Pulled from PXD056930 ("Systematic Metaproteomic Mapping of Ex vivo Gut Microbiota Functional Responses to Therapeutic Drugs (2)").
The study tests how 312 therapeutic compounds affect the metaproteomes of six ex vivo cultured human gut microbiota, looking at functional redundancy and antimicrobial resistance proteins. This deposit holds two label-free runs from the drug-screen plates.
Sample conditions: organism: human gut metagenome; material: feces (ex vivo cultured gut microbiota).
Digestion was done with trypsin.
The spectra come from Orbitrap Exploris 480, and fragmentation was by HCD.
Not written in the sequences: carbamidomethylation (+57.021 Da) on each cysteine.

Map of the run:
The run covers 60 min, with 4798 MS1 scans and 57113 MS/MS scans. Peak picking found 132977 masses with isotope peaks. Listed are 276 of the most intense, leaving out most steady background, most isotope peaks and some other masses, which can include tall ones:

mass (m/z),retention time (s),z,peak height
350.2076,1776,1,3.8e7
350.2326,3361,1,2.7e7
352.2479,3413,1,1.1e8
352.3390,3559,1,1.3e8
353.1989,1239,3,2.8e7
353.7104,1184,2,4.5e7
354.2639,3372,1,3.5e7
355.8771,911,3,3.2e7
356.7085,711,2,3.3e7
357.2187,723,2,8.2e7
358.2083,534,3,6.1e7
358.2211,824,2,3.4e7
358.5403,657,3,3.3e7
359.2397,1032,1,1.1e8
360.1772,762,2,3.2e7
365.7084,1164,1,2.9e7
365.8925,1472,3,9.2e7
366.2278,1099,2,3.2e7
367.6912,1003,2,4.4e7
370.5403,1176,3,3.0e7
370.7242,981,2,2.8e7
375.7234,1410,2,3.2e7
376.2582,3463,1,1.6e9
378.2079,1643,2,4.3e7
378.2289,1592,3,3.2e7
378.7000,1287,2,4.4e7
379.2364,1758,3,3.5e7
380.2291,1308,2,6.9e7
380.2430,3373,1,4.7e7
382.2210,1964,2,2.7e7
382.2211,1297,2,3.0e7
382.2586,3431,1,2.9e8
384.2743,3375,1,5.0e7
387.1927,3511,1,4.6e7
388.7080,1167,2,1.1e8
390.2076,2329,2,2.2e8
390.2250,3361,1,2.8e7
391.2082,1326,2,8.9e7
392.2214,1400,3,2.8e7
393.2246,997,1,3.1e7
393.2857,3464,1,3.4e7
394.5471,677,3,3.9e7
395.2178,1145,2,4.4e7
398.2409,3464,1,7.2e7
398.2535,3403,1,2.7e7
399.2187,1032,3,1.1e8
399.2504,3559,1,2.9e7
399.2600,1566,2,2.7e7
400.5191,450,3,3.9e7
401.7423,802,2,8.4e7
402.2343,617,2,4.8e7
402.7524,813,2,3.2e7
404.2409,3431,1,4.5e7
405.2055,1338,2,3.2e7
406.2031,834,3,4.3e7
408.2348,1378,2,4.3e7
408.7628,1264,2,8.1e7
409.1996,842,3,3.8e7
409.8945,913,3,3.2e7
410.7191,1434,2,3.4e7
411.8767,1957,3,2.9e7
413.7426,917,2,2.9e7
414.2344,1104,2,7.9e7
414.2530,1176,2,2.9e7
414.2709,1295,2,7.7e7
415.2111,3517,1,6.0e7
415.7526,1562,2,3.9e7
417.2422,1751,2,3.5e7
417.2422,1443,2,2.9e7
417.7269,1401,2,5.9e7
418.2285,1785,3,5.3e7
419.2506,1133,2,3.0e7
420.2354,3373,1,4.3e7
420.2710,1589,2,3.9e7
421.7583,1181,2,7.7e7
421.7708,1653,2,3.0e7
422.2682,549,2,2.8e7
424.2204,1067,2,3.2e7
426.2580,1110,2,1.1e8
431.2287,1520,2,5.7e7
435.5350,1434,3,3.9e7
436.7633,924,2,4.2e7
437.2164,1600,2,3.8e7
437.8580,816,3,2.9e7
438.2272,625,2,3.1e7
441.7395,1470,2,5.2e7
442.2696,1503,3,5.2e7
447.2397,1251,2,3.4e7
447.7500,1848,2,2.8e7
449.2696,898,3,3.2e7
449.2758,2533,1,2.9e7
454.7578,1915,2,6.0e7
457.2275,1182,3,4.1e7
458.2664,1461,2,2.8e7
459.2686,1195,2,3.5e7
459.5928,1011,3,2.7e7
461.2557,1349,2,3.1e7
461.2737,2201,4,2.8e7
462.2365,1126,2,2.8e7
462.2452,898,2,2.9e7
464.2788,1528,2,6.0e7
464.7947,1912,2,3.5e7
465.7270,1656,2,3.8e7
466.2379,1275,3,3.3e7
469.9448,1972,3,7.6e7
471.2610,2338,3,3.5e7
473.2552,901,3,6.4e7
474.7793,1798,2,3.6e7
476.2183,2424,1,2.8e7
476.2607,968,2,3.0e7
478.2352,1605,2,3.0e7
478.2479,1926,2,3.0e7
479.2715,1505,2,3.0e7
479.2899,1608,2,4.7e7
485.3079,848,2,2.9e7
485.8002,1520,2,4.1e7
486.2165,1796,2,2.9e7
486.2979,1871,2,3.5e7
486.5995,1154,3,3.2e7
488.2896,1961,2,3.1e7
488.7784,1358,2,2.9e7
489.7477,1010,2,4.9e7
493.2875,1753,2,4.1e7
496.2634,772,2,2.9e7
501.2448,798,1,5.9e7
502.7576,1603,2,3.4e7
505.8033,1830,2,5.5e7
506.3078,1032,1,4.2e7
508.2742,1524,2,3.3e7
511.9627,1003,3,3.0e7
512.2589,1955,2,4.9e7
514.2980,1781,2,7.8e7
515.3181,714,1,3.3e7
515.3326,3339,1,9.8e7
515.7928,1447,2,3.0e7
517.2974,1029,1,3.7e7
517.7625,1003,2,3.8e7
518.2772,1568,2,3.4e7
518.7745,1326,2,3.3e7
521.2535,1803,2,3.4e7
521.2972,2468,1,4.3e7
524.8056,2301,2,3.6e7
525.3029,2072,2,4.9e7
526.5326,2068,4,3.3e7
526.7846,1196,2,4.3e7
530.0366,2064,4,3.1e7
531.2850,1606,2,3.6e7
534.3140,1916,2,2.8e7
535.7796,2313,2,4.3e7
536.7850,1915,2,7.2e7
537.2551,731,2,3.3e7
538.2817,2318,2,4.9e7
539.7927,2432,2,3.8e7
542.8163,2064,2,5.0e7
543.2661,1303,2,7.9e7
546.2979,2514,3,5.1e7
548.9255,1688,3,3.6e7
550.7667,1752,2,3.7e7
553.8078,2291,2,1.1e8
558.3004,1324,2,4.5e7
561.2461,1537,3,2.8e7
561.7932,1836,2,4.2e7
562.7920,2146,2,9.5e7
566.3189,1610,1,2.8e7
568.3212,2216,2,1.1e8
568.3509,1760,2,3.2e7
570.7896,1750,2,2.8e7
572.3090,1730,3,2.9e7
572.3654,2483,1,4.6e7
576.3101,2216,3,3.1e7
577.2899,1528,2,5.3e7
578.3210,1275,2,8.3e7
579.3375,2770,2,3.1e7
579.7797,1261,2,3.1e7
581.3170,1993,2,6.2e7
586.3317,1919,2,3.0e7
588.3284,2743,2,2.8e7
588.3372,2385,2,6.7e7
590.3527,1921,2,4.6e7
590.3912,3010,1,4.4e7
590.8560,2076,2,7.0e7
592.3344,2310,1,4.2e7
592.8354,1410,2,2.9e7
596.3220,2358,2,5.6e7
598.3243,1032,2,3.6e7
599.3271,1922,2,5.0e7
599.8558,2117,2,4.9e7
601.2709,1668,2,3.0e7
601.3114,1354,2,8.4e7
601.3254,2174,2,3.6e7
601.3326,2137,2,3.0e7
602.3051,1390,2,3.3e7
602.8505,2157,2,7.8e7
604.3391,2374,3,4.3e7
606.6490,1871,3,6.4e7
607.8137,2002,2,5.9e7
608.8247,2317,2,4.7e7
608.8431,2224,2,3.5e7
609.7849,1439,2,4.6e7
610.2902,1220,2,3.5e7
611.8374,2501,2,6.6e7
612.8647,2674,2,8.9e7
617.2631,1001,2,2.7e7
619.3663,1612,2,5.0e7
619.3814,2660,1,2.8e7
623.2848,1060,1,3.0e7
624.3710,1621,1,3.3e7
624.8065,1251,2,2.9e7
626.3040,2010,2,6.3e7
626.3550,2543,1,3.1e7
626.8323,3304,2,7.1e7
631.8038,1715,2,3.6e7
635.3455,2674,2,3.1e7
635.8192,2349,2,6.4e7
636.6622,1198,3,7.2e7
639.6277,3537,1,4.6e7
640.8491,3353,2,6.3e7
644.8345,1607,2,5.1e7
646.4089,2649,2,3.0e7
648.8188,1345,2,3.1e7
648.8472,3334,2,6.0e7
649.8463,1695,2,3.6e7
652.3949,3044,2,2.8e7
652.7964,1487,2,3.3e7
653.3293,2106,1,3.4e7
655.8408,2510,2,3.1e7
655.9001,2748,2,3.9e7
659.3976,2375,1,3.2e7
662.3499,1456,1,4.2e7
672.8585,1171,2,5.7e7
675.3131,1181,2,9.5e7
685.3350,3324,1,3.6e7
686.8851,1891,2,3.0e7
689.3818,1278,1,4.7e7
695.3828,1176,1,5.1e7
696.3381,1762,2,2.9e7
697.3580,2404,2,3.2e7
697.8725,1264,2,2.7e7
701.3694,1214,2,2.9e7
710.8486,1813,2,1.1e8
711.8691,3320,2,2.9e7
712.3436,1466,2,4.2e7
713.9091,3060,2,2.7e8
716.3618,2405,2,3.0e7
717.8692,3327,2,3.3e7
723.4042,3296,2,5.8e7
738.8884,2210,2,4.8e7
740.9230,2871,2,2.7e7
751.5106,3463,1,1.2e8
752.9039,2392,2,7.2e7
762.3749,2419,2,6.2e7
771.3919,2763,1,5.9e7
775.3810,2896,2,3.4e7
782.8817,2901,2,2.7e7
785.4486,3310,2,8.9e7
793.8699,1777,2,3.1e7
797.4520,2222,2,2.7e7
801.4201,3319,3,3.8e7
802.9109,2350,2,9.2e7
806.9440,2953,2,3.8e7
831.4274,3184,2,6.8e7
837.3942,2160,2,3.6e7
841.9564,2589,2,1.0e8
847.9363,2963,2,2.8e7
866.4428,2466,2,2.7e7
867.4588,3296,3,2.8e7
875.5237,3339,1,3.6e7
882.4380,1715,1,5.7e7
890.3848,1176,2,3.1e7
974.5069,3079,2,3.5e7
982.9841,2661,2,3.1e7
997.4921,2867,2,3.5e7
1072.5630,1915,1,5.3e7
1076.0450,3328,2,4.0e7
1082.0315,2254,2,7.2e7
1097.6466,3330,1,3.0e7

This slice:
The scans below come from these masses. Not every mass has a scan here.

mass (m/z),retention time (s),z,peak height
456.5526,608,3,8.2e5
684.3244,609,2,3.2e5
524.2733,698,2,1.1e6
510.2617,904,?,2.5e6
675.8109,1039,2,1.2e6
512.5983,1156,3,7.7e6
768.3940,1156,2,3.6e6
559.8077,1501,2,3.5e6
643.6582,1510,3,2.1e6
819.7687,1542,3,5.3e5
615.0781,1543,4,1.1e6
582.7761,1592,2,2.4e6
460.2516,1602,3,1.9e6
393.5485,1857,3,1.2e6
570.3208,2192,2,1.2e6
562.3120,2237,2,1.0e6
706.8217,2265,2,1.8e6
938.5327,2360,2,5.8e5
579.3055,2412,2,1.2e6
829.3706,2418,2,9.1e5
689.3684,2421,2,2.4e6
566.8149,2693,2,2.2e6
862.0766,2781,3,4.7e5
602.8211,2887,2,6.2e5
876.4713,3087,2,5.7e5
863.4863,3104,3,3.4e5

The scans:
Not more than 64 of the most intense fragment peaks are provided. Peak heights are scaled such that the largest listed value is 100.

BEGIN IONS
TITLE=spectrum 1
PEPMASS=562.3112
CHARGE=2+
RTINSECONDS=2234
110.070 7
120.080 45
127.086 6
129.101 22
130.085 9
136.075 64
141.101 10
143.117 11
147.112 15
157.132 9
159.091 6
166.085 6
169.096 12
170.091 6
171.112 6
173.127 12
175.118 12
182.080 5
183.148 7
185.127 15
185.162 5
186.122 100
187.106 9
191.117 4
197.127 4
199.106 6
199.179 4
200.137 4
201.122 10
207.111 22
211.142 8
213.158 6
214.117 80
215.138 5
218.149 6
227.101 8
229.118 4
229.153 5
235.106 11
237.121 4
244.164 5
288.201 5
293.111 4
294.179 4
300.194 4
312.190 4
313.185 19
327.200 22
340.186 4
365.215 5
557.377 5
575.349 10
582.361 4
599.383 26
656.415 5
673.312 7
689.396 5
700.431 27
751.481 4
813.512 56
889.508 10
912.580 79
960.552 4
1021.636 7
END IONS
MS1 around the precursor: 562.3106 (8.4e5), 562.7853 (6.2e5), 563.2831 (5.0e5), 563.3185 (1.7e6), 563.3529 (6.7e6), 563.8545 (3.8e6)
Assigned peaks: {"136.075": "Y immonium", "120.080": "F immonium", "129.101": "y1-H2O", "207.111": "a2", "147.112": "y1", "235.106": "b2", "575.349": "y5", "201.122": "y2-NH3", "889.508": "y8", "130.085": "y1-NH3", "218.149": "y2", "689.396": "y6", "365.215": "y3", "960.552": "y9", "200.137": "y2-H2O"}
Possible identities: {"YASLNPLFAK": 0.99}

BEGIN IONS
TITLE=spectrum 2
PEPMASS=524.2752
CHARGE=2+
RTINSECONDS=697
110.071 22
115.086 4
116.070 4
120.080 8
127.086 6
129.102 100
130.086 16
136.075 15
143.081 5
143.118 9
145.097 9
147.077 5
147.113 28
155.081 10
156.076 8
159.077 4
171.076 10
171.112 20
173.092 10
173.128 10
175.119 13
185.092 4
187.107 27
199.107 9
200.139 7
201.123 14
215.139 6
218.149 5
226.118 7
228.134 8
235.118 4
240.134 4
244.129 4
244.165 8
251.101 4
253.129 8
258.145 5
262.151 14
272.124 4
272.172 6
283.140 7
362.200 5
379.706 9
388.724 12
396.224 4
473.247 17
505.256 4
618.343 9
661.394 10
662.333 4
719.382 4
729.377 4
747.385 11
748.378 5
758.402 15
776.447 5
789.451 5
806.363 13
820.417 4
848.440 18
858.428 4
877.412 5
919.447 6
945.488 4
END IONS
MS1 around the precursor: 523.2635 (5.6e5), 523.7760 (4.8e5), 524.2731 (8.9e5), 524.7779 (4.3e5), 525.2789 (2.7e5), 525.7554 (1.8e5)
Assigned peaks: {"262.151": "y2", "806.363": "y7", "175.119": "y1", "919.447": "y8"}
Possible identities: {"KINIDSDSR": 0.75}

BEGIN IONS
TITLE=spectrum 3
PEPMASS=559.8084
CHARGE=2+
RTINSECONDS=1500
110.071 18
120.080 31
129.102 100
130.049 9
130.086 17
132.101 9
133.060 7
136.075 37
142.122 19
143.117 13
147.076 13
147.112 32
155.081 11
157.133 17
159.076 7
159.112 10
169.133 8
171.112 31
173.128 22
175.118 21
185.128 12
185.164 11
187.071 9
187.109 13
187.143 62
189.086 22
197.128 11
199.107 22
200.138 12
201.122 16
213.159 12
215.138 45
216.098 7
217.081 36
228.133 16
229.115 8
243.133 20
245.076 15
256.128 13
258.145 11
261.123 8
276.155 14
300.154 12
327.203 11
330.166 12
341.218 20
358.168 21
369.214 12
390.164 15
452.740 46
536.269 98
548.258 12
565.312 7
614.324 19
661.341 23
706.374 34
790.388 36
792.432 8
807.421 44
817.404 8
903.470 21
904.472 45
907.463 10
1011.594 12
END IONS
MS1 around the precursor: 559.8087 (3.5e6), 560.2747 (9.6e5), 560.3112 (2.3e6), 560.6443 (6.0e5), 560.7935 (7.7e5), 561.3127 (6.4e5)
Assigned peaks: {"129.102": "y1-H2O", "536.269": "y4", "187.143": "a2", "452.740": "y8^2", "904.472": "y8", "215.138": "b2", "807.421": "y7", "136.075": "Y immonium", "790.388": "y7-NH3", "706.374": "y6", "147.112": "y1", "130.086": "y1-NH3", "390.164": "int. PYE", "276.155": "y2", "256.128": "int. PTG", "300.154": "int. TPT", "369.214": "int. PTGI", "197.128": "b2-H2O", "258.145": "y2-H2O"}
Possible identities: {"ITPTGIPYEK": 0.99}

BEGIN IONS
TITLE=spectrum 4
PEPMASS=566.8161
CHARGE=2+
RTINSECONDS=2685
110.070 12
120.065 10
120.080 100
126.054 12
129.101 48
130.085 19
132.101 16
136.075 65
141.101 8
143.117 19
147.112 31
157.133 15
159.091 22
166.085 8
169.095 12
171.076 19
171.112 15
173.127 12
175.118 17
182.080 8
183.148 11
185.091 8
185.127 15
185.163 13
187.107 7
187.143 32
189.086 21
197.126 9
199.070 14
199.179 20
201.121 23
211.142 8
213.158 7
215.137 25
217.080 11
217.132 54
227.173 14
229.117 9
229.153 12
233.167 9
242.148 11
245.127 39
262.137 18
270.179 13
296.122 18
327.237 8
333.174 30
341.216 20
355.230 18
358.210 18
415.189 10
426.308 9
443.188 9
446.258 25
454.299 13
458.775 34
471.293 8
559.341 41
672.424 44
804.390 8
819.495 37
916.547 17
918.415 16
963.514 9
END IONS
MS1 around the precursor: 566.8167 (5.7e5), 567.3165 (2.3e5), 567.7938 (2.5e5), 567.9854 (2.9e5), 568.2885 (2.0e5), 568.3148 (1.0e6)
Assigned peaks: {"120.080": "F immonium", "129.101": "y1-H2O", "672.424": "y6", "559.341": "y5", "819.495": "y7", "458.775": "y8^2", "147.112": "y1", "333.174": "y3", "446.258": "y4", "189.086": "a2", "130.085": "y1-NH3", "296.122": "b3-H2O", "358.210": "int. PFI", "262.137": "y2", "916.547": "y8", "199.070": "b2-H2O", "217.080": "b2", "443.188": "b4-H2O", "471.293": "int. PFIL"}
Possible identities: {"ESPFILLADK": 0.99}

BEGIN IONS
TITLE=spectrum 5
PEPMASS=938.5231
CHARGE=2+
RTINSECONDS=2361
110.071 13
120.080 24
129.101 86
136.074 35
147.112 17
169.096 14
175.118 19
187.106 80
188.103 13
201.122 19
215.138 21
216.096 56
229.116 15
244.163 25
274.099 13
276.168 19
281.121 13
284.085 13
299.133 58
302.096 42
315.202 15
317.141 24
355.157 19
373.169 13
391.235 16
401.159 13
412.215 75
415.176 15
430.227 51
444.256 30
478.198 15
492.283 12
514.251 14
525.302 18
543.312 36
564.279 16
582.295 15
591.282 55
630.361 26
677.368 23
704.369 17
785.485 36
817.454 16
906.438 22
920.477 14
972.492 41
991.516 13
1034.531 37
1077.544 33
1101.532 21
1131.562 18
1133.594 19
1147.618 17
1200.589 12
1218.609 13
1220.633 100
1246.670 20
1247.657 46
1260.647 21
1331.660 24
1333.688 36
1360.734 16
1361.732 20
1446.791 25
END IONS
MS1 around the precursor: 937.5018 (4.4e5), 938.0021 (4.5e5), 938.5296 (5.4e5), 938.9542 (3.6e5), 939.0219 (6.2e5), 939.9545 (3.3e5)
Assigned peaks: {"1220.633": "y11", "187.106": "y2", "412.215": "b4-H2O", "299.133": "b3-H2O", "216.096": "b2", "591.282": "int. PEHNI", "430.227": "b4", "543.312": "b5", "444.256": "y4-H2O", "630.361": "y6", "1446.791": "y13", "317.141": "b3", "120.080": "F immonium", "1246.670": "b11", "1133.594": "b10", "525.302": "b5-H2O", "315.202": "y3", "478.198": "int. PEHN", "169.096": "y2-H2O", "110.071": "H immonium", "188.103": "a2"}
Possible identities: {"NTTIIIPEHNIPAFKPA": 0.99}

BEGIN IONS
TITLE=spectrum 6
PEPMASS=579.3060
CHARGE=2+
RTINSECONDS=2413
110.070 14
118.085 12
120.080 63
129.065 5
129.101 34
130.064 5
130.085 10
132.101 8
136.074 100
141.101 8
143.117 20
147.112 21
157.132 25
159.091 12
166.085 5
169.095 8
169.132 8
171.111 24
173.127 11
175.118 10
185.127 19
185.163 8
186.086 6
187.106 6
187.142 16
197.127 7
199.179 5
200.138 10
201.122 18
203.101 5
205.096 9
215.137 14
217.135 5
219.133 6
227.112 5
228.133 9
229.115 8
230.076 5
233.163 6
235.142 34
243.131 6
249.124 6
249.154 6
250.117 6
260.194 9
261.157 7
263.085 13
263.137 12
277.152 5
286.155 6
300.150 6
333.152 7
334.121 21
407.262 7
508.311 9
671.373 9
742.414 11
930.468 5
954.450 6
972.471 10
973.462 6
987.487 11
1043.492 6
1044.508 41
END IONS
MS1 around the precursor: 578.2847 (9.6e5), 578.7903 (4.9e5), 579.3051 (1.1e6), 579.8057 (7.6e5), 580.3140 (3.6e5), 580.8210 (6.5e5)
Assigned peaks: {"136.074": "Y immonium", "120.080": "F immonium", "1044.508": "y10", "129.101": "y1-H2O", "171.111": "b2", "147.112": "y1", "143.117": "a2", "742.414": "y6", "987.487": "y9", "200.138": "a3", "130.085": "y1-NH3", "671.373": "y5", "508.311": "y4", "228.133": "b3", "260.194": "y2", "407.262": "y3", "261.157": "int. FI", "233.163": "int. FI-CO", "249.124": "int. TF", "930.468": "y8"}
Possible identities: {"IGGGMAYTFIK": 0.95}

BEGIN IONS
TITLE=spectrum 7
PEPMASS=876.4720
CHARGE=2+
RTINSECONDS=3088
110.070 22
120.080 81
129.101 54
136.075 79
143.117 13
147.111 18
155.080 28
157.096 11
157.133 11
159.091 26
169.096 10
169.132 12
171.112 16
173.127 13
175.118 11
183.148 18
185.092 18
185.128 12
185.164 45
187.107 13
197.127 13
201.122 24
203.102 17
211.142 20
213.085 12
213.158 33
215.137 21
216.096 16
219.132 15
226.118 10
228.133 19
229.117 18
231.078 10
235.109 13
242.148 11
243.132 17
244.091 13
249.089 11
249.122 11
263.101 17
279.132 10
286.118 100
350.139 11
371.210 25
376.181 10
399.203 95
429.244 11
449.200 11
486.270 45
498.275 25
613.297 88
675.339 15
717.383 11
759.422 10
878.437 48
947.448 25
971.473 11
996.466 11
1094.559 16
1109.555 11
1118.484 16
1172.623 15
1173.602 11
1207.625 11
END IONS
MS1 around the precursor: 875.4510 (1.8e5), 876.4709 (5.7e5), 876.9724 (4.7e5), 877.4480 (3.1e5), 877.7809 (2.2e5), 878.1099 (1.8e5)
Assigned peaks: {"120.080": "F immonium", "185.164": "a2", "213.158": "b2", "201.122": "y2-H2O", "219.132": "y2", "1172.623": "b11", "717.383": "b6", "449.200": "y4-H2O"}
Possible identities: {"VLNDKFGILDGLM[+15.9949]TTV": 0.35}

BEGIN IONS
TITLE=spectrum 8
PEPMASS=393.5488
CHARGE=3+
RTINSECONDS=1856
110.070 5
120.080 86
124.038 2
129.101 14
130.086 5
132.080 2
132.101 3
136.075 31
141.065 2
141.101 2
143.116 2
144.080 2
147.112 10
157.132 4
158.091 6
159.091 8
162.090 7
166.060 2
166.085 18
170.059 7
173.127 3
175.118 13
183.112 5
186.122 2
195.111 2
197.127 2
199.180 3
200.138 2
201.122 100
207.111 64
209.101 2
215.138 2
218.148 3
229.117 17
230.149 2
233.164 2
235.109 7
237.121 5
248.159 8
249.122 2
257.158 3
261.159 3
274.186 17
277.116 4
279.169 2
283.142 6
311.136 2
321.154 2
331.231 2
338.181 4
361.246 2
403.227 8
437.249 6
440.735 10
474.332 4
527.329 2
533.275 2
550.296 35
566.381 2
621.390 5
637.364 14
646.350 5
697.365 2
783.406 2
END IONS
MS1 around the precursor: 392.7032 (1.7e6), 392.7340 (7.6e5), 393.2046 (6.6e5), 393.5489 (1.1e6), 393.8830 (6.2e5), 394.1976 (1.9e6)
Assigned peaks: {"201.122": "y2-NH3", "129.101": "y1-H2O", "147.112": "y1", "440.735": "y7^2", "159.091": "W immonium", "158.091": "a2", "110.070": "H immonium", "646.350": "y5", "130.086": "y1-NH3", "218.148": "y2", "783.406": "y6", "200.138": "y2-H2O", "331.231": "y3", "533.275": "b5"}
Possible identities: {"NALPHWELAK": 0.90}

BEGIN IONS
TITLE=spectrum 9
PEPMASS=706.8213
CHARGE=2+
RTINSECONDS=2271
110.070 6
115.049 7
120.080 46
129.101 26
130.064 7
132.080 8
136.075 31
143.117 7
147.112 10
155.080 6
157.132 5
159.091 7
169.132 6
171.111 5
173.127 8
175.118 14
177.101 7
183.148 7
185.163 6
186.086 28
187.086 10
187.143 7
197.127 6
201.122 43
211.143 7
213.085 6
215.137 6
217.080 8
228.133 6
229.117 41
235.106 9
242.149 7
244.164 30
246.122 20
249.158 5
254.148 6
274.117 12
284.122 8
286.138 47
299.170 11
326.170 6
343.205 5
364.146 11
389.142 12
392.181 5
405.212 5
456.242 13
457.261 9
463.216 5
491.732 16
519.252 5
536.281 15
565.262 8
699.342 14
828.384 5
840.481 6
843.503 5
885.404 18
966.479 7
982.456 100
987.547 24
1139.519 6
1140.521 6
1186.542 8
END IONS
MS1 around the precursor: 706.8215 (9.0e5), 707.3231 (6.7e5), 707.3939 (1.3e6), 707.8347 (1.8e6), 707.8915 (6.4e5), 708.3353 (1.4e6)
Assigned peaks: {"136.075": "Y immonium", "244.164": "y2", "129.101": "y1-H2O", "246.122": "a2", "456.242": "y4", "274.117": "b2", "389.142": "b3", "147.112": "y1", "159.091": "W immonium", "1140.521": "y9+i", "1139.519": "y9"}
Possible identities: {"SWDYLYEPDPK": 0.99}

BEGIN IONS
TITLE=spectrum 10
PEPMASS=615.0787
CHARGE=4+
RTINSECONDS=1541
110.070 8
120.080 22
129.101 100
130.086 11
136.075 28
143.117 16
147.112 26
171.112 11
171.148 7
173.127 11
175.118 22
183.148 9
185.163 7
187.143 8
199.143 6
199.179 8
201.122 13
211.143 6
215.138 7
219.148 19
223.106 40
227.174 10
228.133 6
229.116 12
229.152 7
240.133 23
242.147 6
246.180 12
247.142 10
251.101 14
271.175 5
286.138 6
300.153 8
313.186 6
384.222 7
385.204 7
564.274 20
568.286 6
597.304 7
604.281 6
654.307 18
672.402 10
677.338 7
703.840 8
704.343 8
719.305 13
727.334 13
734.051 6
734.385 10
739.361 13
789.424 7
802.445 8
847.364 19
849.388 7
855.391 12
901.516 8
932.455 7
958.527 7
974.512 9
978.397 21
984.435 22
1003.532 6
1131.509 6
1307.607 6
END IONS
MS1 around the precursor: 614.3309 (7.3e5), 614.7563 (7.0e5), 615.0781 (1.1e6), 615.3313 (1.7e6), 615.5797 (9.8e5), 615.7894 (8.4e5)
Assigned peaks: {"129.101": "y1-H2O", "147.112": "y1", "240.133": "b2-H2O", "654.307": "y12^2", "739.361": "y14^2", "246.180": "y2", "173.127": "y3^2", "130.086": "y1-NH3", "734.385": "y21^3+i", "704.343": "y13^2+i", "703.840": "y13^2", "229.152": "y2-NH3", "849.388": "y7", "568.286": "y10^2", "734.051": "y21^3", "1307.607": "y12"}
Possible identities: {"EKPLKGEVVAVGN[+0.9840]GTKDEEMVVK": 0.90}

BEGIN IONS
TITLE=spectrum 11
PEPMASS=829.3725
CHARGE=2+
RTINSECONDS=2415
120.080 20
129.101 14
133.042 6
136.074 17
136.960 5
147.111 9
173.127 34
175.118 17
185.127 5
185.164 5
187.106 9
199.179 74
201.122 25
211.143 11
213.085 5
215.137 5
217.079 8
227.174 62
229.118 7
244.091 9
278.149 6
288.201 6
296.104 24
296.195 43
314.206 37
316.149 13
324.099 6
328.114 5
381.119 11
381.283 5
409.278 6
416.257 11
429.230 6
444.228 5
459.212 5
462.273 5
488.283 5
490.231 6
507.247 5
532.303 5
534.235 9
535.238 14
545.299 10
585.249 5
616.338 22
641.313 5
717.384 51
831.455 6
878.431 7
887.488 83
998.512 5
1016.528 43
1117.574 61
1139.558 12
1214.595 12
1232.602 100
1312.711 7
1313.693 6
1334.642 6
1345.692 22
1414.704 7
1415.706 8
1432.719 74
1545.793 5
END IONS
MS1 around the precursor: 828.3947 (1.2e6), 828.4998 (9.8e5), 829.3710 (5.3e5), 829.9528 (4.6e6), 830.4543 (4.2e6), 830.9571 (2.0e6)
Assigned peaks: {"296.104": "a2", "136.074": "Y immonium", "129.101": "y1-H2O", "381.119": "b3", "147.111": "y1", "878.431": "y8", "278.149": "y2", "133.042": "a1", "324.099": "b2", "1334.642": "y13", "462.273": "y4"}
Possible identities: {"CYGANDVMEGVAIMK": 0.90}

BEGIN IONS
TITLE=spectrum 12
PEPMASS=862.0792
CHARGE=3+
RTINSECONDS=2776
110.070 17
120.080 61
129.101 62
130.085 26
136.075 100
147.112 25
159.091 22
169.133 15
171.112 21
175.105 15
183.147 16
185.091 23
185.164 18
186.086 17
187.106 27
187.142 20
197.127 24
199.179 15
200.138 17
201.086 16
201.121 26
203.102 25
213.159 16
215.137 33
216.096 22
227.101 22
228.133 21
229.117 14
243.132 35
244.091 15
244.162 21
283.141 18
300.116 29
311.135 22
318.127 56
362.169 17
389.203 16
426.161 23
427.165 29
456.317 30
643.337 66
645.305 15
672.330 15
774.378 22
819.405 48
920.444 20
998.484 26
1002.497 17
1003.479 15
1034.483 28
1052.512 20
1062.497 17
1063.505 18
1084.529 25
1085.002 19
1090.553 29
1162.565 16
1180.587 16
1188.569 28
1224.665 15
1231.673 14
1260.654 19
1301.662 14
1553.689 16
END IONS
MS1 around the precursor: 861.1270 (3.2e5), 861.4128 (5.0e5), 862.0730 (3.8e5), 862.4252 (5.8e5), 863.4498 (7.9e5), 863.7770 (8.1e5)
Assigned peaks: {"643.337": "y6", "129.101": "y1-H2O", "318.127": "b3", "300.116": "b3-H2O", "130.085": "y1-NH3", "203.102": "b2", "147.112": "y1", "185.091": "b2-H2O", "774.378": "y7", "362.169": "int. LPE[+21.9819]", "1553.689": "y14", "175.105": "a2"}
Possible identities: {"TTDVTGTIELPEGVEM[+15.9949]VMPGDNIK, carrying a sodium ion in place of a proton (+21.982 Da) at an undetermined site": 0.40}

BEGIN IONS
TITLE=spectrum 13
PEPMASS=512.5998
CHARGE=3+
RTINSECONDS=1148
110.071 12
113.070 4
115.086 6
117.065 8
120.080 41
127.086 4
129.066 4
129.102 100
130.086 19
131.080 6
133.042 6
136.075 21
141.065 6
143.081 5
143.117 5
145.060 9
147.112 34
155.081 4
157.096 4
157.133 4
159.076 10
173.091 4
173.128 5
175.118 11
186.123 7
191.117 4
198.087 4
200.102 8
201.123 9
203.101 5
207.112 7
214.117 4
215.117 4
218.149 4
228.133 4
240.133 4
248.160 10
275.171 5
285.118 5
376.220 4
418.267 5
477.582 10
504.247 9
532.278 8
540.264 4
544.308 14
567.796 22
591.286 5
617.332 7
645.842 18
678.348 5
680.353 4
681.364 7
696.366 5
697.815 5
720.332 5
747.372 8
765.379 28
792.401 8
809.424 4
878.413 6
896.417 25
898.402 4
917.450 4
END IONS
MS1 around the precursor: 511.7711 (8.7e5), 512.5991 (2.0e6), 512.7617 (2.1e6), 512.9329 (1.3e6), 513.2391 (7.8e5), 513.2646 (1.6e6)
Assigned peaks: {"129.102": "y1-H2O", "120.080": "F immonium", "147.112": "y1", "567.796": "y11^2", "130.086": "y1-NH3", "645.842": "y13^2", "544.308": "y6", "145.060": "b2", "201.123": "y2-NH3", "117.065": "a2", "532.278": "y10^2", "617.332": "y12^2", "275.171": "y3", "696.366": "y14^2", "285.118": "b4-H2O", "376.220": "y4", "218.149": "y2", "228.133": "int. GVA"}
Possible identities: {"SGTGVAFTRDPATGAK": 0.99}

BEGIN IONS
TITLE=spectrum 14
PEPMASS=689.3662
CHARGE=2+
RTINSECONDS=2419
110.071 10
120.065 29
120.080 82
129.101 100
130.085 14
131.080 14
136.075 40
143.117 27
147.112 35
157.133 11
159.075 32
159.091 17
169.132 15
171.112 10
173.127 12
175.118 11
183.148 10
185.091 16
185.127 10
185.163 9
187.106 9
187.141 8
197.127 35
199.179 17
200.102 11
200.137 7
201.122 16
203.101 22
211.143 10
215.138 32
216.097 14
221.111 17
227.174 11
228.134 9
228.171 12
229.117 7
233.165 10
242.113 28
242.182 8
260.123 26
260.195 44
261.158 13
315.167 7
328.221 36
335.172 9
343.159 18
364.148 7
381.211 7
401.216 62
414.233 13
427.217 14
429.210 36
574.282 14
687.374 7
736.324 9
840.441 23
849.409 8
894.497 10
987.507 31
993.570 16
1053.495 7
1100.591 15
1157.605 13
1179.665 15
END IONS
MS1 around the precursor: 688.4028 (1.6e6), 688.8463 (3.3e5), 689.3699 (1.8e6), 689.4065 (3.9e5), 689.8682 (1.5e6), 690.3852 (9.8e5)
Assigned peaks: {"120.080": "F immonium", "987.507": "b9", "120.065": "y1", "260.123": "y3-H2O", "840.441": "b8", "203.101": "y2-H2O", "221.111": "y2", "1100.591": "b10", "574.282": "int. PLTDF", "427.217": "int. PLTD", "414.233": "b4", "1157.605": "b11", "228.171": "b2", "211.143": "b2-NH3", "364.148": "int. TDF", "315.167": "int. KGE"}
Possible identities: {"VKGEPLTDFIGTT": 0.99}

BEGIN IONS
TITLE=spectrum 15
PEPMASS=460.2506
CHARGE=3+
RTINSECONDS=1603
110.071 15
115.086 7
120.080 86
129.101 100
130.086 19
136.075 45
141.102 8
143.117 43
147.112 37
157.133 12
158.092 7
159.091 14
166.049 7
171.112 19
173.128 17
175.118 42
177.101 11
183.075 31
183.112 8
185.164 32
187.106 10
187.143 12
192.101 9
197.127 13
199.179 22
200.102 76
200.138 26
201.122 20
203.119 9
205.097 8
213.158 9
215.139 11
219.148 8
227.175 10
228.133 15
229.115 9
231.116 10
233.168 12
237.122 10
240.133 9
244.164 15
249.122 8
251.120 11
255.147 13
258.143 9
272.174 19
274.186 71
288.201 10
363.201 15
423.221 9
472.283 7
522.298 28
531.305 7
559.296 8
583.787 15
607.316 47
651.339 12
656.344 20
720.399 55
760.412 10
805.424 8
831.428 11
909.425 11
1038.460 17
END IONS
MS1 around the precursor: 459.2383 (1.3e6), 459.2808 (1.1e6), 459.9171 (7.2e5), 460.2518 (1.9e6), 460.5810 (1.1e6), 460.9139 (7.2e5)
Assigned peaks: {"120.080": "F immonium", "175.118": "y1", "185.164": "a2", "522.298": "y4", "1038.460": "y8", "583.787": "y9^2", "651.339": "y5", "909.425": "y7", "288.201": "y2", "213.158": "b2", "158.092": "y1-NH3"}
Possible identities: {"VIKEEEESFLR": 0.90}

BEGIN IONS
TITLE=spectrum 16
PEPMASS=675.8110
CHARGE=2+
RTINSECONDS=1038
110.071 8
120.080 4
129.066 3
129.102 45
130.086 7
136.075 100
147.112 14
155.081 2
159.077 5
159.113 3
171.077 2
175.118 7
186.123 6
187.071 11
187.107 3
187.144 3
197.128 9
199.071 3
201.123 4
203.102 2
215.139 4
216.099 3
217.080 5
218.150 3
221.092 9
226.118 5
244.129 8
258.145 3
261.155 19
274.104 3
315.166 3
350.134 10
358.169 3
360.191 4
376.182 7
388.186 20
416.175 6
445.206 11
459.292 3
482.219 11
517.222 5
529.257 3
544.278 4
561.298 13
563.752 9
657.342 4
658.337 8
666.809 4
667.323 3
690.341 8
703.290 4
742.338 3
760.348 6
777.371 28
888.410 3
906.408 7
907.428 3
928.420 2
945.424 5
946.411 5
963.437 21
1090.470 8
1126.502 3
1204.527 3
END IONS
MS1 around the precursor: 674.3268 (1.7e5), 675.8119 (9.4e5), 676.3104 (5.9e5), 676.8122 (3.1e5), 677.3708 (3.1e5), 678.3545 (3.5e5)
Assigned peaks: {"136.075": "Y immonium", "129.102": "y1-H2O", "777.371": "y7", "963.437": "y9", "388.186": "b3", "261.155": "y2", "147.112": "y1", "561.298": "y5", "187.071": "int. GE", "482.219": "y9^2", "445.206": "b4", "350.134": "int. YGE", "563.752": "y10^2", "221.092": "int. YG", "197.128": "a2", "690.341": "y6", "1090.470": "b10", "244.129": "y2-NH3", "130.086": "y1-NH3", "376.182": "y3", "906.408": "y8", "186.123": "int. GK", "760.348": "y7-NH3", "945.424": "y9-H2O", "217.080": "int. ES", "159.077": "int. GE-CO", "946.411": "y9-NH3", "360.191": "a3", "544.278": "y5-NH3", "666.809": "precursor-H2O^2", "1126.502": "y10", "274.104": "int. GES", "358.169": "y3-H2O", "315.166": "int. EGK", "199.071": "int. ES-H2O", "888.410": "y8-H2O"}
Possible identities: {"[-17.0265]-QLYGESEGKDNK": 0.99}

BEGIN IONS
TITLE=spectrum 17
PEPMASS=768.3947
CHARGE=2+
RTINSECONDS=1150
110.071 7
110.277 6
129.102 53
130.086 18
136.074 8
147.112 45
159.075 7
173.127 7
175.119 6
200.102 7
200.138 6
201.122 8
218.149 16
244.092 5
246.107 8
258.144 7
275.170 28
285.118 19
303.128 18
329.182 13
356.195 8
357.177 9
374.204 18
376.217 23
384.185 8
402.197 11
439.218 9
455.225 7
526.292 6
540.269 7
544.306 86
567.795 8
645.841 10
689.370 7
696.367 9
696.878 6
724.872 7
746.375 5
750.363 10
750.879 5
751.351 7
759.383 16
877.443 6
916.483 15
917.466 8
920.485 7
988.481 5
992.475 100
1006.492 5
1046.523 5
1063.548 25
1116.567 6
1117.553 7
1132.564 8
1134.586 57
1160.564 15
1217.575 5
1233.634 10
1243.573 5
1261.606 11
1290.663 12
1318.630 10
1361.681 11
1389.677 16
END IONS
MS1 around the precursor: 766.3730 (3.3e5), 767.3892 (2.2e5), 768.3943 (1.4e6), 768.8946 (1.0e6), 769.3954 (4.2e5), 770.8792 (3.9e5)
The same neutral mass as scan 13, at another charge and at about the same time. The peaks in common include that scan's y1, y2, y3, y4, y6, y11^2, y13^2 and y14^2.
Assigned peaks: {"992.475": "b10", "544.306": "y6", "1134.586": "y11", "129.102": "y1-H2O", "147.112": "y1", "275.170": "y3", "1063.548": "y10", "376.217": "y4", "285.118": "b4-H2O", "303.128": "b4", "130.086": "y1-NH3", "374.204": "a5", "218.149": "y2", "1389.677": "b15", "759.383": "precursor-H2O^2", "916.483": "y9", "1160.564": "b12", "329.182": "int. TGVA", "1290.663": "y13", "1361.681": "a15", "1261.606": "b13", "402.197": "b5", "645.841": "y13^2", "1318.630": "b14", "696.367": "y14^2", "201.122": "y2-NH3", "567.795": "y11^2", "384.185": "b5-H2O", "1132.564": "a12", "246.107": "b3", "455.225": "b6-H2O", "1117.553": "y11-NH3", "258.144": "y3-NH3", "724.872": "y15^2", "159.075": "int. GT", "1116.567": "y11-H2O", "877.443": "b9", "200.138": "y2-H2O", "526.292": "y6-H2O", "1046.523": "y10-NH3"}
Possible identities: {"SGTGVAFTRDPATGAK": 0.99}

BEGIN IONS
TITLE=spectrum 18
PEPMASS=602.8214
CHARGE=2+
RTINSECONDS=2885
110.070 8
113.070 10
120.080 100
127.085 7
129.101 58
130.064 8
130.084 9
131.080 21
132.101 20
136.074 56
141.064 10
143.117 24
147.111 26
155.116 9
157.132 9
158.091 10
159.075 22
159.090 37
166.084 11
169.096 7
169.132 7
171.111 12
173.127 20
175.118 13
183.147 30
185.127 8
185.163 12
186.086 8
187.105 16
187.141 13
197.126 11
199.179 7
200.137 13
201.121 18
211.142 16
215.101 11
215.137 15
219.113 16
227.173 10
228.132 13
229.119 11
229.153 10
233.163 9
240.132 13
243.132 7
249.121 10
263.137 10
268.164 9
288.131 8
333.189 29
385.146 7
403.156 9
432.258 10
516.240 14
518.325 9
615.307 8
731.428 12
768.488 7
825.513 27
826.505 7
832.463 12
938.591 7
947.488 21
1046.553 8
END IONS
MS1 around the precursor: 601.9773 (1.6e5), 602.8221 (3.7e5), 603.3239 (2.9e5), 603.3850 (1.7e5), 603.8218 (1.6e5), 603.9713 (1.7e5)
Assigned peaks: {"129.101": "y1-H2O", "159.090": "W immonium", "333.189": "y2", "147.111": "y1", "159.075": "b2", "947.488": "y7", "131.080": "a2", "516.240": "int. DTWL", "240.132": "b3-H2O", "832.463": "y6", "432.258": "y3", "141.064": "b2-H2O", "130.084": "y1-NH3", "403.156": "int. DTW", "1046.553": "y8", "385.146": "int. DTW-H2O"}
Possible identities: {"GTVDTWLVWK": 0.99}

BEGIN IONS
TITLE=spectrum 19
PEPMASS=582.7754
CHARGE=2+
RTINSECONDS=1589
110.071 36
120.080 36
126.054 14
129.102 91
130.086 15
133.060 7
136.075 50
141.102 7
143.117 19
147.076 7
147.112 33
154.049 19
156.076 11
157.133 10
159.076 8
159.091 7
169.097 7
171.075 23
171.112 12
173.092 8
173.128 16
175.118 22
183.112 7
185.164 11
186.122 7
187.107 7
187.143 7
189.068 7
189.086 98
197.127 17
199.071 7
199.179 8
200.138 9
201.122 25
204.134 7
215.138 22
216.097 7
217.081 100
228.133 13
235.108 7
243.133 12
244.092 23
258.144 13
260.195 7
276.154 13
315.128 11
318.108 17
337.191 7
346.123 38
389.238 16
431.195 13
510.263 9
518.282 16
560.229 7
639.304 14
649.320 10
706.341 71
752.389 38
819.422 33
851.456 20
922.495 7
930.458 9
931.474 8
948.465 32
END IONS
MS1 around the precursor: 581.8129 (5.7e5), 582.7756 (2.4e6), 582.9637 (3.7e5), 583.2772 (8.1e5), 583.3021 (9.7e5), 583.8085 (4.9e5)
Assigned peaks: {"217.081": "b2", "189.086": "a2", "129.102": "y1-H2O", "706.341": "y6", "346.123": "b3", "819.422": "y7", "147.112": "y1", "948.465": "y8", "318.108": "int. GME", "518.282": "y4", "389.238": "y3", "130.086": "y1-NH3", "431.195": "int. EIGM", "276.154": "y2", "258.144": "y2-H2O", "649.320": "y5", "930.458": "y8-H2O", "199.071": "b2-H2O"}
Possible identities: {"SEEIGMELEK": 0.99}

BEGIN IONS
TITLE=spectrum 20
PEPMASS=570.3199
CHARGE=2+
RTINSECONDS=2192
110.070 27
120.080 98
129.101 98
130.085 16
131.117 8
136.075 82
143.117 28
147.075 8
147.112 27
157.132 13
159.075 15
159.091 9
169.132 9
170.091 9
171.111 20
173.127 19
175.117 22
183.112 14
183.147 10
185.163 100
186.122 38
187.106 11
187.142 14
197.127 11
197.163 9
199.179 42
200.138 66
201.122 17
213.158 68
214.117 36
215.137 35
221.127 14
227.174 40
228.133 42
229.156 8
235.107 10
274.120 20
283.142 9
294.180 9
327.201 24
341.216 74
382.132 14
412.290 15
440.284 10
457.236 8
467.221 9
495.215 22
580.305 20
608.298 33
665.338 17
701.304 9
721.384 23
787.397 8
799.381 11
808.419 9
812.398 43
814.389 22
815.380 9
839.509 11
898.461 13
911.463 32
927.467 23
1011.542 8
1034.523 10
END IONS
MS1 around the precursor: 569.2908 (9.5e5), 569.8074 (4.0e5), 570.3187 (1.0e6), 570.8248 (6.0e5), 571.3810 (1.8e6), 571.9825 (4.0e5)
Assigned peaks: {"185.163": "a2", "213.158": "b2", "110.070": "H immonium", "927.467": "y8", "814.389": "y7", "701.304": "y6", "457.236": "y4"}
Possible identities: {"VLLIEDHIST": 0.65}

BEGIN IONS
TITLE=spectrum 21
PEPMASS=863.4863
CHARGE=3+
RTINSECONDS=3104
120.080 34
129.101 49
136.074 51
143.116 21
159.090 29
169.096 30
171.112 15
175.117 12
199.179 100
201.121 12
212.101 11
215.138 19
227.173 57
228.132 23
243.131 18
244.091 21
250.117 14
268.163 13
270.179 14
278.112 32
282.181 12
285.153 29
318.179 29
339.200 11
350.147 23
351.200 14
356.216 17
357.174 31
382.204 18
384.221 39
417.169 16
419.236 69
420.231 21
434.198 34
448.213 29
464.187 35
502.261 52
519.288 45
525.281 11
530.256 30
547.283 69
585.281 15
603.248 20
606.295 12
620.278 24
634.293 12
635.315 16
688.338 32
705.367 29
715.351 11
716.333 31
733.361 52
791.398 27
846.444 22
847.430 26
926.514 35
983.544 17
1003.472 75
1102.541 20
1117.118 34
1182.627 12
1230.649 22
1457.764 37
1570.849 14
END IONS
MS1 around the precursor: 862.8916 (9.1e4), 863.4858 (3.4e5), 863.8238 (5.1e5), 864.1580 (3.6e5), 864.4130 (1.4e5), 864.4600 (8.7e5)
Assigned peaks: {"199.179": "a2", "1003.472": "y9", "419.236": "y3", "227.173": "b2", "1457.764": "y14", "926.514": "y18^2", "1117.118": "y22^2", "120.080": "F immonium", "285.153": "int. AVN", "791.398": "y7", "228.132": "int. GAV", "1230.649": "y11", "1102.541": "y10", "382.204": "int. PAVN", "356.216": "b3", "1570.849": "y15", "268.163": "int. PAV", "282.181": "int. PAL", "175.117": "y1"}
Possible identities: {"IIEPAVNPALIGAVKVPDGTVDPFR": 0.99}

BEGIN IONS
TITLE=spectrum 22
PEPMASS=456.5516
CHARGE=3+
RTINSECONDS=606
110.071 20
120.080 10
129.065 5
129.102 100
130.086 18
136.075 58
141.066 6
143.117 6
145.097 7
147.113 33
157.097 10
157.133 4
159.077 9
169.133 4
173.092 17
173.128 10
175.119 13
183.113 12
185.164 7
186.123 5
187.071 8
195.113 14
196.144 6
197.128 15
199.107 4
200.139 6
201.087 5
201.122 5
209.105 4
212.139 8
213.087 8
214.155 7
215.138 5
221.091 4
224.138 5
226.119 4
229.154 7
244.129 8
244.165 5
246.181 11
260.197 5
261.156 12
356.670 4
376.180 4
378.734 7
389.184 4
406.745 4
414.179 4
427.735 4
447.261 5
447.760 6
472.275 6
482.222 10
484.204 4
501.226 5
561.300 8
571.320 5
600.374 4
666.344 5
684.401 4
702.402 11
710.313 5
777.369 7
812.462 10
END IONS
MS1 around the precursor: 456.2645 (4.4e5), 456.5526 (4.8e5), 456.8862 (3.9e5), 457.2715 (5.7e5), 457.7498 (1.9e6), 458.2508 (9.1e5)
Compared with scan 16, this peptide measures about 17.03 Da heavier. The peaks in common include that scan's y1, y2, y3, y5, y7 and y9^2.
Assigned peaks: {"129.102": "y1-H2O", "136.075": "Y immonium", "147.113": "y1", "130.086": "y1-NH3", "261.156": "y2", "482.222": "y9^2", "244.129": "y2-NH3", "561.300": "y5", "777.369": "y7", "214.155": "a2", "224.138": "b2-H2O", "376.180": "y3", "389.184": "y7^2"}
Possible identities: {"QLYGESEGKDNK": 0.99}

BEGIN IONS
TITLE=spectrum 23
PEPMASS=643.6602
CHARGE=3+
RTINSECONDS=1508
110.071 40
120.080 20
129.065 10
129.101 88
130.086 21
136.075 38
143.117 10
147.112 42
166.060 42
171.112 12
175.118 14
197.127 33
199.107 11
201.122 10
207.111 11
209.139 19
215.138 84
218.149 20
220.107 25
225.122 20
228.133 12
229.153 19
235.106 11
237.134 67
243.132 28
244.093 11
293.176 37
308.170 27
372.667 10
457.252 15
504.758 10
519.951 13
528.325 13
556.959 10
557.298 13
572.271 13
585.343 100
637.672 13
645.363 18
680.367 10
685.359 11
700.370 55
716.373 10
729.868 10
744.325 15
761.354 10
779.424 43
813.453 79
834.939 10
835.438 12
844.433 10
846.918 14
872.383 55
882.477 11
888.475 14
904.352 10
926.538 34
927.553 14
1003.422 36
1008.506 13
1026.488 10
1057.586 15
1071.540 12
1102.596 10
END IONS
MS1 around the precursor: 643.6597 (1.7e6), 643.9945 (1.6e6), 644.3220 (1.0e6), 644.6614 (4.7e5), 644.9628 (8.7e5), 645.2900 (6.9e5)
Assigned peaks: {"585.343": "y5", "129.101": "y1-H2O", "813.453": "y7", "237.134": "b2", "700.370": "y6", "872.383": "b8", "147.112": "y1", "110.071": "H immonium", "136.075": "Y immonium", "293.176": "y5^2", "1003.422": "b9", "926.538": "y8", "308.170": "b3", "130.086": "y1-NH3", "209.139": "a2", "1057.586": "y9", "744.325": "b7", "846.918": "y15^2", "528.325": "y4", "235.106": "int. AY", "207.111": "int. AY-CO", "244.093": "int. DQ", "372.667": "b7^2", "729.868": "y13^2"}
Possible identities: {"VHAYTGDQMILDGPQRK": 0.99}

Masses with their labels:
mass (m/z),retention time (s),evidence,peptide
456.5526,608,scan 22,QLYGESEGKDNK
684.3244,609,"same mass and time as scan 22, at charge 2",QLYGESEGKDNK
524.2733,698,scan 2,KINIDSDSR (uncertain)
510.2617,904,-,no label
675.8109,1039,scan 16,[-17.0265]-QLYGESEGKDNK
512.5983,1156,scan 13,SGTGVAFTRDPATGAK
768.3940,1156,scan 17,SGTGVAFTRDPATGAK
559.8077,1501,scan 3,ITPTGIPYEK
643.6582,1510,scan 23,VHAYTGDQMILDGPQRK
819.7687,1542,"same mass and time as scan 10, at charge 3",EKPLKGEVVAVGN[+0.9840]GTKDEEMVVK
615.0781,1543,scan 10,EKPLKGEVVAVGN[+0.9840]GTKDEEMVVK
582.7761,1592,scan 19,SEEIGMELEK
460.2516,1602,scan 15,VIKEEEESFLR
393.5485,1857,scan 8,NALPHWELAK
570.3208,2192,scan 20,VLLIEDHIST (uncertain)
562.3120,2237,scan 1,YASLNPLFAK
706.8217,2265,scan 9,SWDYLYEPDPK
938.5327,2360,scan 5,NTTIIIPEHNIPAFKPA
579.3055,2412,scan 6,IGGGMAYTFIK
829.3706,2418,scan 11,CYGANDVMEGVAIMK
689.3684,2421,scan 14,VKGEPLTDFIGTT
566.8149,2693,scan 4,ESPFILLADK
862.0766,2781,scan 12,TTDVTGTIELPEGVEM[+15.9949]VMPGDNIK with a sodium ion in place of a proton (+21.982 Da); the site is not settled (only a guess)
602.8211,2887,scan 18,GTVDTWLVWK
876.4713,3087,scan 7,VLNDKFGILDGLM[+15.9949]TTV (only a guess)
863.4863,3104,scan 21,IIEPAVNPALIGAVKVPDGTVDPFR